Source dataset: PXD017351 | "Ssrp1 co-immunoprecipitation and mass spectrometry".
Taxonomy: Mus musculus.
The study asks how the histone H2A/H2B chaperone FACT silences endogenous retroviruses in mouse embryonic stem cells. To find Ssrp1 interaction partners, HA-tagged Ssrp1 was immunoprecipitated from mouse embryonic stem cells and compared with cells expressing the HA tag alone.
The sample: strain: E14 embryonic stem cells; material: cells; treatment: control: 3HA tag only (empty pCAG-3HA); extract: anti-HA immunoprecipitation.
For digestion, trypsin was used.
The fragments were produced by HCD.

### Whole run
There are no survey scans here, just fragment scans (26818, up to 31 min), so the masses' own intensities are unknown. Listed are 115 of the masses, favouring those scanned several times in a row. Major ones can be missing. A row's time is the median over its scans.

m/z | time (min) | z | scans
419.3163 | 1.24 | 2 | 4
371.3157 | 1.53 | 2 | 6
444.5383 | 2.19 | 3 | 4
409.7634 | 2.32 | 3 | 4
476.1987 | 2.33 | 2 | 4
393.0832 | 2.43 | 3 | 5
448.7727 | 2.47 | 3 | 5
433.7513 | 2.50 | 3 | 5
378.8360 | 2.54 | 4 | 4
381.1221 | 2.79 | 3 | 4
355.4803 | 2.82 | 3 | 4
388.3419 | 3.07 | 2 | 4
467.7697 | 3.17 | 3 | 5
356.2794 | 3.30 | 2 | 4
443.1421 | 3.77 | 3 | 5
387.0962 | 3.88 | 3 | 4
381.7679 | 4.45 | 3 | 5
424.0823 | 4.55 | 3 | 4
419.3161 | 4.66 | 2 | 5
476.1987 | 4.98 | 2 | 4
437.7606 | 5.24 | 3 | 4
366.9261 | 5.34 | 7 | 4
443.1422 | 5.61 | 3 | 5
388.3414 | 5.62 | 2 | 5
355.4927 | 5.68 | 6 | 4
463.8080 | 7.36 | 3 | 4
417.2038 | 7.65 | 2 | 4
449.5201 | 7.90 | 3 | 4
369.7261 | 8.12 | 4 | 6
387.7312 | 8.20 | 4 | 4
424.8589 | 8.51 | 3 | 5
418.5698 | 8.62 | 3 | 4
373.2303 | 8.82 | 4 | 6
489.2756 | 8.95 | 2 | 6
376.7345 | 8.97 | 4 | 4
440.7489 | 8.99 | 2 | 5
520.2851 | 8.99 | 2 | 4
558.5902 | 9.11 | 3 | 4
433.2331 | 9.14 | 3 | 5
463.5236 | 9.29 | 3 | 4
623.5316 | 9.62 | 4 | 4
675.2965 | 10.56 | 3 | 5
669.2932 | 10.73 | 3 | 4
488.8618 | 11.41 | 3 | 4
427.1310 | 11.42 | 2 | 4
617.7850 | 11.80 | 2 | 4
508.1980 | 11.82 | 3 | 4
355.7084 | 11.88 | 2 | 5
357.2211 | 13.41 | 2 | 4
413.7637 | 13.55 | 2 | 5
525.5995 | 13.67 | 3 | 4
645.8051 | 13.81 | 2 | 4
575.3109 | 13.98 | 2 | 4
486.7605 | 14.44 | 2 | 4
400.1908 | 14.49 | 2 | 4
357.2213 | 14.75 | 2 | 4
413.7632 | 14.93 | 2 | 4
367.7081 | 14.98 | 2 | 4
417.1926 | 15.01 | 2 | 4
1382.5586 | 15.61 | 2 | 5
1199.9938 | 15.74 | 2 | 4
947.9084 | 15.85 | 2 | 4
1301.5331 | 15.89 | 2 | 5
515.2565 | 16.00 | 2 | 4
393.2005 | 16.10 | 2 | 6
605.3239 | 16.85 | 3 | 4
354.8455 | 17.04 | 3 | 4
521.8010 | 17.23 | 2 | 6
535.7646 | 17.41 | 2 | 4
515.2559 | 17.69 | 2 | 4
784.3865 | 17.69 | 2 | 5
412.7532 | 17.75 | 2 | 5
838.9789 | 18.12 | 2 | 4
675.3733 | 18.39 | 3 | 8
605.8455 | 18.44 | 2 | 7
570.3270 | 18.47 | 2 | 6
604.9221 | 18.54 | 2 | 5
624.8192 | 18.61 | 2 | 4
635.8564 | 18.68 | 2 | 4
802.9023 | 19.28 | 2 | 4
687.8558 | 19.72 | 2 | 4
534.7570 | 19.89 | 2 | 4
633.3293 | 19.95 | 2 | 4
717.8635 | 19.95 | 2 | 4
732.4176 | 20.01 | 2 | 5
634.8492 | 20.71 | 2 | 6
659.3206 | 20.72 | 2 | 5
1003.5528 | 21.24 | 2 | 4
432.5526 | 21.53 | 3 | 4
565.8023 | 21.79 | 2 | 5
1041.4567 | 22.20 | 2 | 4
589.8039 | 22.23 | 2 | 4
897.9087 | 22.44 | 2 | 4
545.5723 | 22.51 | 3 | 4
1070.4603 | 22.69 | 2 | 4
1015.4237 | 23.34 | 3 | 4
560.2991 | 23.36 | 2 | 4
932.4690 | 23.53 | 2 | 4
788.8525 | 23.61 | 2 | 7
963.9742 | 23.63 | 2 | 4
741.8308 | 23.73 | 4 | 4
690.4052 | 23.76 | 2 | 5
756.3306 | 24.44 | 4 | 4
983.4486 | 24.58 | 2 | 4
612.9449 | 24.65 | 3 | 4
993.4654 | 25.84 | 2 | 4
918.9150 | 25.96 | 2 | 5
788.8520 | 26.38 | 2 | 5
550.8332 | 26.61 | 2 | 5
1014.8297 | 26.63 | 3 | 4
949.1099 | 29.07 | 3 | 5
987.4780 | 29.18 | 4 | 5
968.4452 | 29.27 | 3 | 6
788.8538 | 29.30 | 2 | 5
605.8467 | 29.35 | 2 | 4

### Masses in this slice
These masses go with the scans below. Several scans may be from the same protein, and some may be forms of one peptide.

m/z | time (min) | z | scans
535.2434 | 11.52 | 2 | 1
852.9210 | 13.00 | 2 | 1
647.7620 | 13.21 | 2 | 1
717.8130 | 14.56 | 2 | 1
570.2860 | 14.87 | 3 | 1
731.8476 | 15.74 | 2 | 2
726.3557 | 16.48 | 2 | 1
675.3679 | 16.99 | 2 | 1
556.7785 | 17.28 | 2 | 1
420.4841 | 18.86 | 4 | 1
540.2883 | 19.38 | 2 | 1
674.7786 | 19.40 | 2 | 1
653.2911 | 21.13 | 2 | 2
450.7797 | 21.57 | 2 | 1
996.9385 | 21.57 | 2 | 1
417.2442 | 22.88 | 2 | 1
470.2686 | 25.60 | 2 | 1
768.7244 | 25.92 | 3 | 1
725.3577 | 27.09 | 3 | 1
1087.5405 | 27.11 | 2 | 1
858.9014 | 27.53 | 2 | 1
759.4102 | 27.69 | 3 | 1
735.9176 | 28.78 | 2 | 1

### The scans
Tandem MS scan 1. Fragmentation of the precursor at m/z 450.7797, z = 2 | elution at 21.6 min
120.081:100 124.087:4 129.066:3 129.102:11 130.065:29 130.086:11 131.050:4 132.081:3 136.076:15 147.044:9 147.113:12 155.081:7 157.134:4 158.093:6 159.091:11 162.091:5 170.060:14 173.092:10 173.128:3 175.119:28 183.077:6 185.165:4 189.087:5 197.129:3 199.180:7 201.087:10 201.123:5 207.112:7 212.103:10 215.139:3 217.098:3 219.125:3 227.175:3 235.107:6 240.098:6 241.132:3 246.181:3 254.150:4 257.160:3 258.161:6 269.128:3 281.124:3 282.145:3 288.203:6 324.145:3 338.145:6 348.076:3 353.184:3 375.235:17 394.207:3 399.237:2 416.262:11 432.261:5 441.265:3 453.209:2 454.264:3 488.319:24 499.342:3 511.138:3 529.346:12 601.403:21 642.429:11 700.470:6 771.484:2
Likeliest peptide: EAVLLTVR
Estimated probability: 99%
Source protein: DNA topoisomerase 3-alpha (Top3a, O70157)
Peak labels:
175.12 y1+
488.32 y4+
601.40 y5+
375.24 y3+
201.09 b2+
173.09 a2+
700.47 y6+
158.09 y1-NH3+
183.08 b2-H2O+
257.16 y2-NH3+
282.15 b3-H2O+

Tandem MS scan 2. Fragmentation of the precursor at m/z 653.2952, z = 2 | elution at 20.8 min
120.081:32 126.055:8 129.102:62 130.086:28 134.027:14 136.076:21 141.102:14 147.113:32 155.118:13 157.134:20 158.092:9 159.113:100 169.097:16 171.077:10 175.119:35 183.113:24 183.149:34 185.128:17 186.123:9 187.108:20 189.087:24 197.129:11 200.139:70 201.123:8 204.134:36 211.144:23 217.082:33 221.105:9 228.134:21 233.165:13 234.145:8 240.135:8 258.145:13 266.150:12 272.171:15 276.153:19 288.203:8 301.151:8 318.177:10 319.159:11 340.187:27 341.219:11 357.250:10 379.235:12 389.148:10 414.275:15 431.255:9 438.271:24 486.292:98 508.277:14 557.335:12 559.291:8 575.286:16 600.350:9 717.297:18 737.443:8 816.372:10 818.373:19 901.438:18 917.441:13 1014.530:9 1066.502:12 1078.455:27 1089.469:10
Likeliest peptide: NLC[+58.0055]VNEC[+58.0055]GPLK
Estimated probability: 90%
Source protein: Nibrin (Nbn, Q9R207)
Peak labels:
200.14 a2+
129.10 y1-H2O+
147.11 y1+
130.09 y1-NH3+
1078.46 y9+
228.13 b2+
818.37 y7+
575.29 y5+
414.28 y4+
917.44 y8+
357.25 y3+
389.15 b3+

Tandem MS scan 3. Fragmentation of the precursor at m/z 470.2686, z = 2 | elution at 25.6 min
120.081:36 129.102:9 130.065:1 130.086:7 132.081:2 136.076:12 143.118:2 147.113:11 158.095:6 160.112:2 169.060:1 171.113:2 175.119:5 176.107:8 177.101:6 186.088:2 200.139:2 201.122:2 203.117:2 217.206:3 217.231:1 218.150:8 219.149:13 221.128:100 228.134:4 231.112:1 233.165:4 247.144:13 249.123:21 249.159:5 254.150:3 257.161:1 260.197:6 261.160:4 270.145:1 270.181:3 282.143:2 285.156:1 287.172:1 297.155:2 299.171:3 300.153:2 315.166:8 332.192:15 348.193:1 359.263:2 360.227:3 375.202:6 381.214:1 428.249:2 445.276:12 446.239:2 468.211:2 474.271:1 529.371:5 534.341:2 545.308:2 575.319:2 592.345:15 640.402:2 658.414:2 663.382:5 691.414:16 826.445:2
Likeliest peptide: TFVFLNAK
Estimated probability: 99%
Source protein: Nibrin (Nbn, Q9R207)
Peak labels:
221.13 a2+
120.08 imm F
249.12 b2+
691.41 y6+
592.35 y5+
332.19 y3+
219.15 internal FV-CO
247.14 internal FV
445.28 y4+
147.11 y1+
129.10 y1-H2O+
218.15 y2+
315.17 y3-NH3+
130.09 y1-NH3+
375.20 internal FLN
233.17 internal FL-CO
261.16 internal FL
228.13 internal LN
299.17 internal LNA
360.23 internal VFL
446.24 internal FLNA
428.25 y4-NH3+
186.09 internal NA
200.14 y2-H2O+
201.12 y2-NH3+
575.32 y5-NH3+
474.27 internal VFLN
231.11 b2-H2O+
348.19 b3+

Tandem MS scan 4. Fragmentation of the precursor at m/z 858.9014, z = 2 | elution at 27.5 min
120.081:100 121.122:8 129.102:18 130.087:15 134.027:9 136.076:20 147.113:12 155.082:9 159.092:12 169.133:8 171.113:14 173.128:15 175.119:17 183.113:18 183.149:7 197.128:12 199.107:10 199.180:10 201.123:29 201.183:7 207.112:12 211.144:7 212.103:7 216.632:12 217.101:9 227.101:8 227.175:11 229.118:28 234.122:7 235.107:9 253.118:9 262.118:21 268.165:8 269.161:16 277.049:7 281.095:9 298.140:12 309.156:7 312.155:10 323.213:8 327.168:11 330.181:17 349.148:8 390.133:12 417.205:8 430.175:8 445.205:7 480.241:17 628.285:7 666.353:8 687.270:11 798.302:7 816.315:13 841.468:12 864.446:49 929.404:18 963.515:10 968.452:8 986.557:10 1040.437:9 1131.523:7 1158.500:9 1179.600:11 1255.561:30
Likeliest peptide: LSFNPTQLEEQC[+58.0055]HI
Estimated probability: 90%
Source protein: Beta-lactoglobulin (LGB, P02754, Bos taurus), a common contaminant
Peak labels:
120.08 imm F
1255.56 y10+
201.12 b2+
183.11 b2-H2O+
929.40 y7+
330.18 b3-H2O+
269.16 y2+
173.13 a2+
816.32 y6+
327.17 internal PTQ
687.27 y5+
1040.44 y8-NH3+
1158.50 y9+
349.15 internal SFN
430.18 y3+
798.30 y6-H2O+
628.29 y10++
445.21 b4-NH3+
309.16 internal PTQ-H2O

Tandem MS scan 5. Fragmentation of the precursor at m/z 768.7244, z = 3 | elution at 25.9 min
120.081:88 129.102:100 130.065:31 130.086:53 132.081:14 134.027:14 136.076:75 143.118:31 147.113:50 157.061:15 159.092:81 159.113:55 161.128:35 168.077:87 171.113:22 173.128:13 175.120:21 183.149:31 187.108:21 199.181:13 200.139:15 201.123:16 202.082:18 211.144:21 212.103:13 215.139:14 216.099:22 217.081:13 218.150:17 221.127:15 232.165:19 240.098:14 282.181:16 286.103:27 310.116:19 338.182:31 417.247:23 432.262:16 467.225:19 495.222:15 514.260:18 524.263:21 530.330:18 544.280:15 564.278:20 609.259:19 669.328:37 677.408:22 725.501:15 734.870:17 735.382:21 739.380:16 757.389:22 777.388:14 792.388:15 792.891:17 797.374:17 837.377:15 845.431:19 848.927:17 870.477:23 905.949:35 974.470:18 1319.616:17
Likeliest peptide: KVDGQQTIIAC[+58.0055]IESHQFQAK with an M+2 precursor
Estimated probability: 90%
Source protein: F-actin-capping protein subunit alpha-2 (Capza2, P47754)
Peak labels:
129.10 y1-H2O+
120.08 imm F
130.09 y1-NH3+
147.11 y1+
870.48 b8+
757.39 b7+
211.14 b2-NH3+
845.43 y7+
467.23 internal IESH
974.47 y8+
218.15 y2+
1319.62 y11+
739.38 b7-H2O+
201.12 y2-NH3+
544.28 y9++
200.14 y2-H2O+

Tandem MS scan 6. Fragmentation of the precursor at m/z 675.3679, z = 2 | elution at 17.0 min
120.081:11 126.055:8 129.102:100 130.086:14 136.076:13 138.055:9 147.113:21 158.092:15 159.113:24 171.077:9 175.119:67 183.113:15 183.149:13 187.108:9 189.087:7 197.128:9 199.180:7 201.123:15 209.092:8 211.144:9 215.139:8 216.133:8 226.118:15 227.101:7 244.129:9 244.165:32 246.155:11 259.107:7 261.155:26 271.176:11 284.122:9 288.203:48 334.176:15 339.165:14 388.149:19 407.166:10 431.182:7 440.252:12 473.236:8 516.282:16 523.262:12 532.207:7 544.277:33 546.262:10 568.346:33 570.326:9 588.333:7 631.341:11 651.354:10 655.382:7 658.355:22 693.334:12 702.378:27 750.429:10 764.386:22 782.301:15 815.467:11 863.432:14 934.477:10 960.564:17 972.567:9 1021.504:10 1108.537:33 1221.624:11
Likeliest peptide: KLSSAVAFGGGEAR
Estimated probability: 90%
Source protein: Nibrin (Nbn, Q9R207)
Peak labels:
175.12 y1+
544.28 b12-NH3++
1108.54 y12+
568.35 b6-H2O+
158.09 y1-NH3+
863.43 y9+
693.33 y7+
1221.62 y13+
246.16 y2+
120.08 imm F
546.26 y6+
934.48 y10+
1021.50 y11+

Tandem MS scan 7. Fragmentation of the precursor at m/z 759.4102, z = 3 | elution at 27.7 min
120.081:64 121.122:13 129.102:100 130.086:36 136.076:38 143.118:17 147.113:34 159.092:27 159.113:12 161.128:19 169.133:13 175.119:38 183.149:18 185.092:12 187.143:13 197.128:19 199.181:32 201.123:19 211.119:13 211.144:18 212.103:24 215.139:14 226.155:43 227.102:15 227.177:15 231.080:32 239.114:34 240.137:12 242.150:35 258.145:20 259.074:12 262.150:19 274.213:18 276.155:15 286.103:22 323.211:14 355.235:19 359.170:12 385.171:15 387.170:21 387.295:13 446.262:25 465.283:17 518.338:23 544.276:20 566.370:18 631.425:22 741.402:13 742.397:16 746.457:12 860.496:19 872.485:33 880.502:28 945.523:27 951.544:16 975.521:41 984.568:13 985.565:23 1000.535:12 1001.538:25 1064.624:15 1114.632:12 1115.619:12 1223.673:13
Likeliest peptide: C[+58.0055]PKPSLQQITHIANQLGLEK
Estimated probability: 90%
Source protein: POU domain, class 5, transcription factor 1 (Pou5f1, P20263)
Peak labels:
129.10 y1-H2O+
130.09 y1-NH3+
147.11 y1+
872.49 y8+
231.08 a2+
945.52 y17++
446.26 y4+
985.57 y9+
387.17 b3+
258.15 y2-H2O+
465.28 internal ITHI
276.16 y2+
1223.67 y11+
259.07 b2+
359.17 a3+

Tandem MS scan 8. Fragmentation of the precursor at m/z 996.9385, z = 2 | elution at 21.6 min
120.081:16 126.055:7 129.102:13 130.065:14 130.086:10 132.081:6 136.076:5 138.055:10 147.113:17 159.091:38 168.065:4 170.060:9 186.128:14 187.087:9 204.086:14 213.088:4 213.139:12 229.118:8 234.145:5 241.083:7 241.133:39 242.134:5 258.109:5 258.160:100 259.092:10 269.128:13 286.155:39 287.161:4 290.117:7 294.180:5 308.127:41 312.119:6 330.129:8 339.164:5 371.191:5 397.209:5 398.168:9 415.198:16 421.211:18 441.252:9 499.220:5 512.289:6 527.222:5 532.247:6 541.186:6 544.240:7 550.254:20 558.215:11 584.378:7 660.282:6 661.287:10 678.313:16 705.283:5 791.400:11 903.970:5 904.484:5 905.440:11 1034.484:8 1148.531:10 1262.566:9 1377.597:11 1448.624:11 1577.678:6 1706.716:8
Likeliest peptide: WVEEADNNENLQEIC[+58.0055]K with an M+1 precursor
Estimated probability: 90%
Source protein: POU domain, class 5, transcription factor 1 (Pou5f1, P20263)
Peak labels:
258.16 a2+
308.13 y2+
286.16 b2+
159.09 imm W
550.25 y4+
421.21 y3+
147.11 y1+
678.31 y5+
415.20 b3+
129.10 y1-H2O+
1377.60 y11+
905.44 y7+
1448.62 y12+
791.40 y6+
130.09 y1-NH3+
1148.53 y9+
259.09 internal EE
661.29 y5-NH3+
1262.57 y10+
229.12 internal VE
330.13 internal EEA
1706.72 y14+
1034.48 y8+
544.24 b4+
241.08 internal EE-H2O
290.12 y2-H2O+
1577.68 y13+
532.25 y4-H2O+
312.12 internal EEA-H2O
371.19 internal LQE
258.11 internal QE

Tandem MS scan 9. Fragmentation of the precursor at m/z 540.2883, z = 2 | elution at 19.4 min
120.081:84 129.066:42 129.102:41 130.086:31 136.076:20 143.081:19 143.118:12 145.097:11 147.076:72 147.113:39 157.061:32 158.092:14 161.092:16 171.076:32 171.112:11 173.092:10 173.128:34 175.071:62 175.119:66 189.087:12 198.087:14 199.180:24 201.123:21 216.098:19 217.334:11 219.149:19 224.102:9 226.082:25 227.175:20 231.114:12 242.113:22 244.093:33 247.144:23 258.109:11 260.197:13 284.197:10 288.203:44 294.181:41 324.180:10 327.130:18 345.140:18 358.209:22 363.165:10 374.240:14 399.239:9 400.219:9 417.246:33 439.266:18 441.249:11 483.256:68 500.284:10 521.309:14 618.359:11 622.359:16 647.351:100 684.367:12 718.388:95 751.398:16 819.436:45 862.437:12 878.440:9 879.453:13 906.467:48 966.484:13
Likeliest peptide: LSQETFNIK
Estimated probability: 90%
Source protein: Nibrin (Nbn, Q9R207)
Peak labels:
120.08 imm F
129.10 y1-H2O+
147.11 y1+
173.13 a2+
130.09 y1-NH3+
201.12 b2+
622.36 y5+
751.40 y6+
374.24 y3+
521.31 y4+
966.48 y8+
260.20 y2+
879.45 y7+
862.44 y7-NH3+

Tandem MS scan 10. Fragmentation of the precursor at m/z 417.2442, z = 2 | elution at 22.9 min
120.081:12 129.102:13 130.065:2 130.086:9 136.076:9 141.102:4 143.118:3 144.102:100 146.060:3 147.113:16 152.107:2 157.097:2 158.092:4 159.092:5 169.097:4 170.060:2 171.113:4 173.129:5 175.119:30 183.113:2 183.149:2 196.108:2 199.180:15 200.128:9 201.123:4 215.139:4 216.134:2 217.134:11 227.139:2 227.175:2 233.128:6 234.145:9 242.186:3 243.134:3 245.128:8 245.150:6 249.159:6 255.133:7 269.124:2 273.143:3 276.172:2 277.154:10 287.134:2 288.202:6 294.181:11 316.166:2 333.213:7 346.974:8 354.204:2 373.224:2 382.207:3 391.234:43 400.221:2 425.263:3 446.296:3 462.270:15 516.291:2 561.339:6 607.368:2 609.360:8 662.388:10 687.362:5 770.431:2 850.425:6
Likeliest peptide: (-17.03)-QLYLSVK
Estimated probability: 85%
Also possible: something unlisted, probability 15%
Source protein: Histone-lysine N-methyltransferase EHMT2 (Ehmt2, Q9Z148)
Peak labels:
147.11 y1+
129.10 y1-H2O+
136.08 imm Y
130.09 y1-NH3+
609.36 y5+
333.21 y3+
215.14 y4-NH3++
446.30 y4+

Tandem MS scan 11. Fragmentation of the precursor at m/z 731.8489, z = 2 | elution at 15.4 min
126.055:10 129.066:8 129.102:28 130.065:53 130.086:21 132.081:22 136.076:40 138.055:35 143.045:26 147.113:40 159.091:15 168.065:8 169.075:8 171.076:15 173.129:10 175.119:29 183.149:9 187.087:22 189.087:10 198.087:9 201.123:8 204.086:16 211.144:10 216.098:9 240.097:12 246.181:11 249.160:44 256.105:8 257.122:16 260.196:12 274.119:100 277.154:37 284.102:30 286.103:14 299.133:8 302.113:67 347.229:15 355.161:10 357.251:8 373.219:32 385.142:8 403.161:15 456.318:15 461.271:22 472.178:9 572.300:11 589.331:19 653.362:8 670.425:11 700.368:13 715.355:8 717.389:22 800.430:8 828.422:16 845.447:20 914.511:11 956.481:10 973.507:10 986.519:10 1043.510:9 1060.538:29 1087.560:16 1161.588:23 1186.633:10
Likeliest peptide: DWTSQQQQNSIK
Estimated probability: 99%
Source protein: Nibrin (Nbn, Q9R207)
Peak labels:
274.12 a2+
302.11 b2+
147.11 y1+
284.10 b2-H2O+
1060.54 y9+
129.10 y1-H2O+
1161.59 y10+
461.27 y4+
717.39 y6+
130.09 y1-NH3+
845.45 y7+
589.33 y5+
257.12 internal QQ
828.42 y7-NH3+
347.23 y3+
159.09 imm W
171.08 internal TS-H2O
403.16 b3+
700.37 y6-NH3+
260.20 y2+
572.30 y5-NH3+
973.51 y8+
173.13 internal SI-CO
956.48 y8-NH3+
189.09 internal TS
1043.51 y9-NH3+
216.10 internal SQ
198.09 internal SQ-H2O
472.18 b4-H2O+
201.12 internal SI

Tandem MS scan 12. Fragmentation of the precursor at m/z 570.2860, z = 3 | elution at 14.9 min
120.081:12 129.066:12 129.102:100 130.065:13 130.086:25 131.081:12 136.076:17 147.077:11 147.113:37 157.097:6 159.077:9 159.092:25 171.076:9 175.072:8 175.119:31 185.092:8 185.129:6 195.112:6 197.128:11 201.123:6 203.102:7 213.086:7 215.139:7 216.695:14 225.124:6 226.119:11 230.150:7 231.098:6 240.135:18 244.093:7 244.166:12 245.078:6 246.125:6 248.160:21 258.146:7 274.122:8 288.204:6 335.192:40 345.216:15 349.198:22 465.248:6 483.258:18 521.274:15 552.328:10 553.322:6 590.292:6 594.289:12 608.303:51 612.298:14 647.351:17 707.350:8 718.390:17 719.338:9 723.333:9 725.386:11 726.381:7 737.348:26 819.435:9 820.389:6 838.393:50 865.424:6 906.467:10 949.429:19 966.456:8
Likeliest peptide: EKKDELQTESWSTK
Estimated probability: 99%
Source protein: Nibrin (Nbn, Q9R207)
Peak labels:
129.10 y1-H2O+
608.30 y5+
838.39 y7+
335.19 y3+
147.11 y1+
737.35 y6+
130.09 y1-NH3+
159.09 y3-H2O++
248.16 y2+
949.43 y8-NH3+
240.14 b2-H2O+
483.26 b4-H2O+
521.27 y4+
612.30 b5-H2O+
725.39 b6-H2O+
719.34 y6-H2O+
966.46 y8+
203.10 internal TE-CO
258.15 b2+
230.15 a2+
213.09 internal TE-H2O
590.29 y5-H2O+
245.08 internal DE
820.39 y7-H2O+
231.10 internal TE

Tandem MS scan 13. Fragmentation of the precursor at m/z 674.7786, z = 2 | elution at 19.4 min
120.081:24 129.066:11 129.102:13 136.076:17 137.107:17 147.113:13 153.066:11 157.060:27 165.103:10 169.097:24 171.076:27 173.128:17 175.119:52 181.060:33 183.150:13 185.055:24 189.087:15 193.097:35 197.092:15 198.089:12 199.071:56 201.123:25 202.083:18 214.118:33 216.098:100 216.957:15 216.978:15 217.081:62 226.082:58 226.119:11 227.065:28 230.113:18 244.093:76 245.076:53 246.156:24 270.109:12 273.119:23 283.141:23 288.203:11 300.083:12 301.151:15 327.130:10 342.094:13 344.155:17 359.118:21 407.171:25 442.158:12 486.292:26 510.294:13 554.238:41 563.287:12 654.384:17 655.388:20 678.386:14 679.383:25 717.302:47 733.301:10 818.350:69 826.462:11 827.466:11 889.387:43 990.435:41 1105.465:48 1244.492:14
Likeliest peptide: NEDTATYFC[+58.0055]AR
Estimated probability: 90%
Source protein: Anti-V3 immunglobulin heavy chain (A0A978W7D4)
Peak labels:
216.10 a2+
244.09 b2+
818.35 y6+
217.08 internal DT
226.08 b2-H2O+
199.07 internal DT-H2O
245.08 internal ED
175.12 y1+
1105.47 y9+
717.30 y5+
889.39 y7+
990.44 y8+
554.24 y4+
227.07 b2-NH3+
407.17 y3+
120.08 imm F
246.16 y2+
359.12 b3+
136.08 imm Y
189.09 internal DT-CO
342.09 b3-NH3+
442.16 b4-H2O+

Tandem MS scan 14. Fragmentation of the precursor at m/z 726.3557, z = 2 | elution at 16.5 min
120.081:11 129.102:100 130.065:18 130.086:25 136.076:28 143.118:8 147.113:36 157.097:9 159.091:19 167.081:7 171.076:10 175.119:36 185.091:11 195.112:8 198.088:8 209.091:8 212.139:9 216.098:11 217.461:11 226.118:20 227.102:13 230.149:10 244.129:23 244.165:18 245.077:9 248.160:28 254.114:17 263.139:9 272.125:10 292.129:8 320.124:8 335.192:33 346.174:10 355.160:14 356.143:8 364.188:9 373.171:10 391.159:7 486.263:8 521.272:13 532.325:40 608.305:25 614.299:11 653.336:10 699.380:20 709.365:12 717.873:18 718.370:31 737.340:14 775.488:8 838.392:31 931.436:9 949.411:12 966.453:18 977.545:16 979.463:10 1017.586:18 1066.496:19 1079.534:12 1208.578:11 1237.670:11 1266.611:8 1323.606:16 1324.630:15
Relative to scan 12, this peptide measures about 257.14 Da lighter. Recurring here: scan 12's y1+, y2+, y3+, y4+, y5+, y6+, y7+ and y8+.
Likeliest peptide: KDELQTESWSTK
Estimated probability: 99%
Source protein: Nibrin (Nbn, Q9R207)
Peak labels:
129.10 y1-H2O+
147.11 y1+
335.19 y3+
838.39 y7+
248.16 y2+
608.31 y5+
130.09 y1-NH3+
244.13 b2+
226.12 b2-H2O+
159.09 imm W
966.45 y8+
1323.61 y11+
355.16 b3-H2O+
737.34 y6+
521.27 y4+
227.10 b2-NH3+
1079.53 y9+
1208.58 y10+
373.17 b3+
230.15 y2-H2O+
931.44 b8+
356.14 b3-NH3+

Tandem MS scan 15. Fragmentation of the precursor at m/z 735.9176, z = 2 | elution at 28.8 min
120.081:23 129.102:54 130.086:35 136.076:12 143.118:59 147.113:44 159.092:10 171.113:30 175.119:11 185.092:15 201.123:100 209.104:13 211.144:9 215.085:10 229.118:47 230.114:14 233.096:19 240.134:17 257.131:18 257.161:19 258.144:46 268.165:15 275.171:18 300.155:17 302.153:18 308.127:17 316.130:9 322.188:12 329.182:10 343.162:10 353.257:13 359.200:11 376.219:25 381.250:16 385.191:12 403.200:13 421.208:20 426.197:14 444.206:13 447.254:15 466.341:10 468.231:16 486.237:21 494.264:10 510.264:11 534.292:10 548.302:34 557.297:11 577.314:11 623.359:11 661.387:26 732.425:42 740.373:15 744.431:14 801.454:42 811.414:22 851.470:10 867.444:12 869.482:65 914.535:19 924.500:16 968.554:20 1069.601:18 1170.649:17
Likeliest peptide: DIASGLIGPLILC[+58.0055]K
Estimated probability: 90%
Source protein: Ceruloplasmin (Cp, Q61147)
Peak labels:
201.12 a2+
129.10 y1-H2O+
229.12 b2+
258.14 internal SGL
147.11 y1+
801.45 y7+
130.09 y1-NH3+
421.21 y3+
914.54 y8+
240.13 internal SGL-H2O
308.13 y2+
300.16 b3+
381.25 internal LIGP
268.17 internal IGP
744.43 y6+
426.20 b5-H2O+
403.20 y3-H2O+
444.21 b5+
557.30 b6+
534.29 y4+
329.18 internal IASG

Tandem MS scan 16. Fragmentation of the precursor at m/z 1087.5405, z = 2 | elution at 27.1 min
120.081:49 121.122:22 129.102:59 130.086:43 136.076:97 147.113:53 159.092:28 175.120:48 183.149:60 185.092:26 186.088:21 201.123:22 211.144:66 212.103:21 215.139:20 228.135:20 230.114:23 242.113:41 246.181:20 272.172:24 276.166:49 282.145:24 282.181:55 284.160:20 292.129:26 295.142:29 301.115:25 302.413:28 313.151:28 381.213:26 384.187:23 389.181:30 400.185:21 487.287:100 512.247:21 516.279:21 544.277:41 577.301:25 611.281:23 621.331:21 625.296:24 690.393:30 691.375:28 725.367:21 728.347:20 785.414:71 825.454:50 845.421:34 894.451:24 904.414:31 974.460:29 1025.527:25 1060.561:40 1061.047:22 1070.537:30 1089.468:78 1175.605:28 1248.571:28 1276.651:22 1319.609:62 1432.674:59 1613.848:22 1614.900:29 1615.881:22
Likeliest peptide: VDGQQTIIAC[+58.0055]IESHQFQAK
Estimated probability: 90%
Source protein: F-actin-capping protein subunit alpha-2 (Capza2, P47754)
Peak labels:
1319.61 y11+
129.10 y1-H2O+
1432.67 y12+
147.11 y1+
120.08 imm F
130.09 y1-NH3+
544.28 y9++
845.42 y7+
1070.54 y9-NH3+
974.46 y8+
1248.57 y10+
301.12 internal DGQ
611.28 b6-H2O+
201.12 y2-NH3+
400.19 b4+
621.33 y5+

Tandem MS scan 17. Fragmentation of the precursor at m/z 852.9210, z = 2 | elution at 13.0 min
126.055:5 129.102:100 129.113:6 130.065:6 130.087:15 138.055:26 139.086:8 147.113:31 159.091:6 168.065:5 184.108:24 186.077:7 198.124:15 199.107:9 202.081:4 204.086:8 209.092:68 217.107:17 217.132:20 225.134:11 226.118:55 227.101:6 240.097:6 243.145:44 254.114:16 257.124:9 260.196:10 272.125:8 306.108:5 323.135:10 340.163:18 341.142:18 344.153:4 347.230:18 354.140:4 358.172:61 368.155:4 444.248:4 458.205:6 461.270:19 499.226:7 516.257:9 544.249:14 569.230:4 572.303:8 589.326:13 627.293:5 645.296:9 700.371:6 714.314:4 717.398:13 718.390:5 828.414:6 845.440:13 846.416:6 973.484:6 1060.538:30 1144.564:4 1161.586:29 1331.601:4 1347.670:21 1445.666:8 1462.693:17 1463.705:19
Against scan 11, this peptide measures about 242.14 Da heavier. Recurring here: that scan's y2+, y3+, y4+, y5+, y6+, y7+, y9+ and y10+. Moved by the same mass: that scan's b2+ to 544.25 (b4+ here), b3+ to 645.30 (b5+ here).
Likeliest peptide: NKDWTSQQQQNSIK
Estimated probability: 99%
Source protein: Nibrin (Nbn, Q9R207)
Peak labels:
129.10 y1-H2O+
358.17 b3+
226.12 b2-NH3+
243.15 b2+
147.11 y1+
1060.54 y9+
1161.59 y10+
1347.67 y11+
461.27 y4+
1463.71 y12+ isotope
347.23 y3+
340.16 b3-H2O+
341.14 b3-NH3+
1462.69 y12+
130.09 y1-NH3+
544.25 b4+
589.33 y5+
717.40 y6+
845.44 y7+
225.13 b2-H2O+
260.20 y2+
516.26 a4+
645.30 b5+
257.12 internal QQ
572.30 y5-NH3+
1445.67 b12+
499.23 internal QQQN
828.41 y7-NH3+
159.09 imm W
700.37 y6-NH3+
627.29 b5-H2O+
444.25 y4-NH3+
714.31 b6-H2O+
1144.56 y10-NH3+
344.15 internal SQQ
202.08 internal NS

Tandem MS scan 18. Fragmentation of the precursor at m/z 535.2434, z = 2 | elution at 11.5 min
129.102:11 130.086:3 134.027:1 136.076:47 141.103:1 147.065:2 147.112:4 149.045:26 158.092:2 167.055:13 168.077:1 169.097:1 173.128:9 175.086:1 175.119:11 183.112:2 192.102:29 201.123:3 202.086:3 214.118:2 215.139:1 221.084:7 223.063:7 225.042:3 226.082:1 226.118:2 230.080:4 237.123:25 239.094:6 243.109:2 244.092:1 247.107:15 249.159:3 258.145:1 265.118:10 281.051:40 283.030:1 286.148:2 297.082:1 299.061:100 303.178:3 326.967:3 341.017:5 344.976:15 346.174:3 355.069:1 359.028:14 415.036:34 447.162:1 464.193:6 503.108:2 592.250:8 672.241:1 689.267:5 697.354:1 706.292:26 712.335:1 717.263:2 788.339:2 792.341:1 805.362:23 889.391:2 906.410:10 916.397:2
Likeliest peptide: YTVNQC[+58.0055]QR
Estimated probability: 90%
Source protein: Ceruloplasmin (Cp, Q61147)
Peak labels:
136.08 imm Y
706.29 y5+
237.12 a2+
805.36 y6+
247.11 b2-H2O+
175.12 y1+
906.41 y7+
265.12 b2+
592.25 y4+
464.19 y3+
689.27 y5-NH3+
346.17 b3-H2O+
303.18 y2+
158.09 y1-NH3+
286.15 y2-NH3+
788.34 y6-NH3+
889.39 y7-NH3+
447.16 y3-NH3+

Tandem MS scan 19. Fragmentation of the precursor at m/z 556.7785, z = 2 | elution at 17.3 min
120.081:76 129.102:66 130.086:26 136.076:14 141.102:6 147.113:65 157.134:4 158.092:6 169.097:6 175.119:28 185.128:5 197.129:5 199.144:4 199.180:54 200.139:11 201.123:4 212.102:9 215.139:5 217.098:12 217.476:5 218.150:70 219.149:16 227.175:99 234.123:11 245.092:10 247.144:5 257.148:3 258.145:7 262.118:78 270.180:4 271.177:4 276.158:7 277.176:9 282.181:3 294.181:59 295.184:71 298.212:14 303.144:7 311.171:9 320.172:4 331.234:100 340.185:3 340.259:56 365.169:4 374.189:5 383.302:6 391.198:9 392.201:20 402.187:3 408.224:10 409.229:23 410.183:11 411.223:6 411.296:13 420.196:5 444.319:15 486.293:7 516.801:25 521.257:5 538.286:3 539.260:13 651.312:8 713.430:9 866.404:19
Likeliest peptide: VFSQTTIC[+58.0055]R
Estimated probability: 80%
Also possible: something unlisted, probability 20%
Source protein: POU domain, class 5, transcription factor 1 (Pou5f1, P20263) (or a close relative), if the peptide is right
Peak labels:
120.08 imm F
175.12 y1+
866.40 y7+
219.15 a2+
651.31 y5+
158.09 y1-NH3+
247.14 b2+

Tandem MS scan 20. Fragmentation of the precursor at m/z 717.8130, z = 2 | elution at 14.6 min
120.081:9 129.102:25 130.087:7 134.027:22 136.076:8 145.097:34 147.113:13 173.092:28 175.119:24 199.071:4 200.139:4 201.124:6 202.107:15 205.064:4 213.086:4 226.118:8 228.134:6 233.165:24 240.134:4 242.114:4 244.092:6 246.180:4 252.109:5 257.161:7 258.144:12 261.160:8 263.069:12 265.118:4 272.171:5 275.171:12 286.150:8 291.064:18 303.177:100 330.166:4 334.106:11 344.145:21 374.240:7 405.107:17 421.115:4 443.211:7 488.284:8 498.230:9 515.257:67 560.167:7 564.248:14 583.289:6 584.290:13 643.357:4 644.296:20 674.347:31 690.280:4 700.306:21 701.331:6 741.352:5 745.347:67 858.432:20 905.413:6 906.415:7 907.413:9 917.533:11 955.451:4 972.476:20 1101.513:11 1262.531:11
Likeliest peptide: TAC[+58.0055]ENLTEPDQR
Estimated probability: 90%
Source protein: DNA topoisomerase 3-alpha (Top3a, O70157)
Peak labels:
303.18 y2+
515.26 y4+
745.35 y6+
145.10 a2+
173.09 b2+
175.12 y1+
858.43 y7+
972.48 y8+
644.30 y5+
291.06 internal C[+58.0055]E
405.11 internal C[+58.0055]EN
263.07 internal C[+58.0055]E-CO
334.11 b3+
1101.51 y9+
1262.53 y10+
498.23 y4-NH3+
286.15 y2-NH3+
560.17 b5-NH3+
244.09 internal EN
228.13 internal NL
955.45 y8-NH3+
200.14 internal NL-CO
690.28 b6+
213.09 internal PD

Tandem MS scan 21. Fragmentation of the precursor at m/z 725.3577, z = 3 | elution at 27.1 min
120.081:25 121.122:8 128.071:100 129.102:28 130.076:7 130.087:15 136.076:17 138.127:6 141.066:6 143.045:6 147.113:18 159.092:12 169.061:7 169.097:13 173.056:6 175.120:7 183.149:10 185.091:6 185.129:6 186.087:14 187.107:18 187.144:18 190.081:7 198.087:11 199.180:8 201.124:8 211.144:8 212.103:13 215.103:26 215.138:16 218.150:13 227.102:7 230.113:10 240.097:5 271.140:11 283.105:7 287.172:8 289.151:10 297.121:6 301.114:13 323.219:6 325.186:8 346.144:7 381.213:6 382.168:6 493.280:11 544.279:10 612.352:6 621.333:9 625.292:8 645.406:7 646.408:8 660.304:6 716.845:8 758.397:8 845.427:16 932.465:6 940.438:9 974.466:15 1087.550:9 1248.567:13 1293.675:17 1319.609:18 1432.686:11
The same neutral mass as scan 16, at another charge and at about the same time. Shared peaks include scan 16's y1+, y5+, y7+, y8+, y9++, y10+, y11+ and y12+.
Likeliest peptide: VDGQQTIIAC[+58.0055]IESHQFQAK
Estimated probability: 90%
Source protein: F-actin-capping protein subunit alpha-2 (Capza2, P47754)
Peak labels:
129.10 y1-H2O+
215.10 b2+
120.08 imm F
1319.61 y11+
187.11 a2+
147.11 y1+
845.43 y7+
974.47 y8+
130.09 y1-NH3+
218.15 y2+
1248.57 y10+
301.11 internal DGQ
1432.69 y12+
493.28 y4+
544.28 y9++
621.33 y5+
1087.55 y9+
201.12 y2-NH3+
758.40 y6+
716.85 y12++
346.14 internal IAC[+58.0055]
660.30 y11++
382.17 b4-H2O+

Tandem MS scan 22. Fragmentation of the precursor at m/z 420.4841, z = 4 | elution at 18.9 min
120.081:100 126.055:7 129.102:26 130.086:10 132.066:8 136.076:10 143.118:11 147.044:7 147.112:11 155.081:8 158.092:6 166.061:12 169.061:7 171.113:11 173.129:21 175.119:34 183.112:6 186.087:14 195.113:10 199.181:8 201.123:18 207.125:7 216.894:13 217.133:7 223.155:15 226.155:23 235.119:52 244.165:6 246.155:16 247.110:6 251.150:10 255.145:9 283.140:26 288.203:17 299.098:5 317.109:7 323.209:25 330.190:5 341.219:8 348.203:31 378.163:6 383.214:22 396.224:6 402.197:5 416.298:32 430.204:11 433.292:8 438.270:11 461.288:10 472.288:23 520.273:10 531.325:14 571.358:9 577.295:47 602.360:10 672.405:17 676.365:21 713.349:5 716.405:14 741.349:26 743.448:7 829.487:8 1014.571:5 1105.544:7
Likeliest peptide: LPHIIGGSDLVGHHAR
Estimated probability: 99%
Source protein: Nibrin (Nbn, Q9R207)
Peak labels:
577.30 y5+
175.12 y1+
348.20 b3+
383.21 y3+
676.37 y6+
246.16 y2+
520.27 y4+
461.29 b4+
341.22 internal IIGG
433.29 a4+
317.11 internal GGSD
1105.54 y11+
158.09 y1-NH3+
330.19 b3-H2O+
Probably co-isolated: FPGQLNADLRK, 3+, precursor 420.24. Ions: y1+ 147.11, y3+ 416.30, y4+ 531.33, y5+ 602.36, y6+ 716.41, y7+ 829.49, y9+ 1014.57

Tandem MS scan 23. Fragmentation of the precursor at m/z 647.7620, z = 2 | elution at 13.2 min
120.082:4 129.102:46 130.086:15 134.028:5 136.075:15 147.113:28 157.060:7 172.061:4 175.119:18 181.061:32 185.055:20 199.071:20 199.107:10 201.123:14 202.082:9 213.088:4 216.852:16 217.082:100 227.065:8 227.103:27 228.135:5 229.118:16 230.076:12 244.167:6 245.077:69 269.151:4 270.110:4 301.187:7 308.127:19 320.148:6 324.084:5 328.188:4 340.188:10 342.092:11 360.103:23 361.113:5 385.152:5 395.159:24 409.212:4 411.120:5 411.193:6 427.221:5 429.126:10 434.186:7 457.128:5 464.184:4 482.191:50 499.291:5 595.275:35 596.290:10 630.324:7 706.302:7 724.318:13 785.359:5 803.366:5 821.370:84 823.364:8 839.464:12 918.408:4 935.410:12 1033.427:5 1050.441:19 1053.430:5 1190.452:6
Likeliest peptide: DEDNPELSSC[+58.0055]K
Estimated probability: 90%
Source protein: Nibrin (Nbn, Q9R207)
Peak labels:
217.08 a2+
821.37 y7+
245.08 b2+
482.19 y4+
129.10 y1-H2O+
595.28 y5+
147.11 y1+
227.10 internal PE
395.16 y3+
360.10 b3+
1050.44 y9+
308.13 y2+
130.09 y1-NH3+
201.12 internal LS
724.32 y6+
935.41 y8+
230.08 internal DN
342.09 b3-H2O+
199.11 internal PE-CO
340.19 internal PEL
202.08 internal DN-CO
227.07 b2-H2O+
706.30 y6-H2O+
411.19 y7++
803.37 y7-H2O+
427.22 internal PELS
464.18 y4-H2O+

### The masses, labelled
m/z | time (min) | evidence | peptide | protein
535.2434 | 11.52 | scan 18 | YTVNQC[+58.0055]QR | Cp
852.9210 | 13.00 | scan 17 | NKDWTSQQQQNSIK | Nbn
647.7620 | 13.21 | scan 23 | DEDNPELSSC[+58.0055]K | Nbn
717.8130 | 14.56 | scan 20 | TAC[+58.0055]ENLTEPDQR | Top3a
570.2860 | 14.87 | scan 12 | EKKDELQTESWSTK | Nbn
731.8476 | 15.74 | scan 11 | DWTSQQQQNSIK | Nbn
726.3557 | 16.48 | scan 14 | KDELQTESWSTK | Nbn
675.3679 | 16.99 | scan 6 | KLSSAVAFGGGEAR | Nbn
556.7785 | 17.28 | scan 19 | VFSQTTIC[+58.0055]R (uncertain) | Pou5f1 (or a close relative), if the peptide is right
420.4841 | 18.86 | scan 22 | LPHIIGGSDLVGHHAR | Nbn
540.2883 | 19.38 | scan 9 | LSQETFNIK | Nbn
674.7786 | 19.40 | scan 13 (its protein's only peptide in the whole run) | NEDTATYFC[+58.0055]AR | Anti-V3 immunglobulin heavy chain (A0A978W7D4) (rests on one peptide)
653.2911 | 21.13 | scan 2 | NLC[+58.0055]VNEC[+58.0055]GPLK | Nbn
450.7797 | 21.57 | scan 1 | EAVLLTVR | Top3a
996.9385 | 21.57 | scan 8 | WVEEADNNENLQEIC[+58.0055]K with an M+1 precursor | Pou5f1
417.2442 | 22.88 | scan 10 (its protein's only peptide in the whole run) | (-17.03)-QLYLSVK | Ehmt2 (rests on one peptide)
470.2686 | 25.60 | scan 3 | TFVFLNAK | Nbn
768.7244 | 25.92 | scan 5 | KVDGQQTIIAC[+58.0055]IESHQFQAK with an M+2 precursor | Capza2
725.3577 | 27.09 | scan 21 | VDGQQTIIAC[+58.0055]IESHQFQAK | Capza2
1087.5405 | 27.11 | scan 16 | VDGQQTIIAC[+58.0055]IESHQFQAK | Capza2
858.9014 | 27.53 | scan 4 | LSFNPTQLEEQC[+58.0055]HI | LGB of Bos taurus, a contaminant
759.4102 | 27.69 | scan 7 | C[+58.0055]PKPSLQQITHIANQLGLEK | Pou5f1
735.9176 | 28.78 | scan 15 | DIASGLIGPLILC[+58.0055]K | Cp

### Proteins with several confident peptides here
- Scans 1 and 20: 2 peptides of DNA topoisomerase 3-alpha (Top3a, O70157). These scans cover residues 188-199 and 820-827 of its 1003 residues.
- Scans 2, 3, 6, 9, 11, 12, 14, 17, 22 and 23: 10 peptides of Nibrin (Nbn, Q9R207). These scans cover residues 226-233, 237-250, 397-405, 443-456, 469-479, 619-632, 671-681 and 697-712 of its 751 residues.
- Scans 5, 16 and 21: 2 peptides of F-actin-capping protein subunit alpha-2 (Capza2, P47754). These scans cover residues 147-166 of its 286 residues.
- Scans 7 and 8: 2 peptides of POU domain, class 5, transcription factor 1 (Pou5f1, P20263). These scans cover residues 200-215 and 245-264 of its 352 residues. Scan 19 may belong here too.
- Scans 15 and 18: 2 peptides of Ceruloplasmin (Cp, Q61147). These scans cover residues 187-200 and 708-715 of its 1061 residues.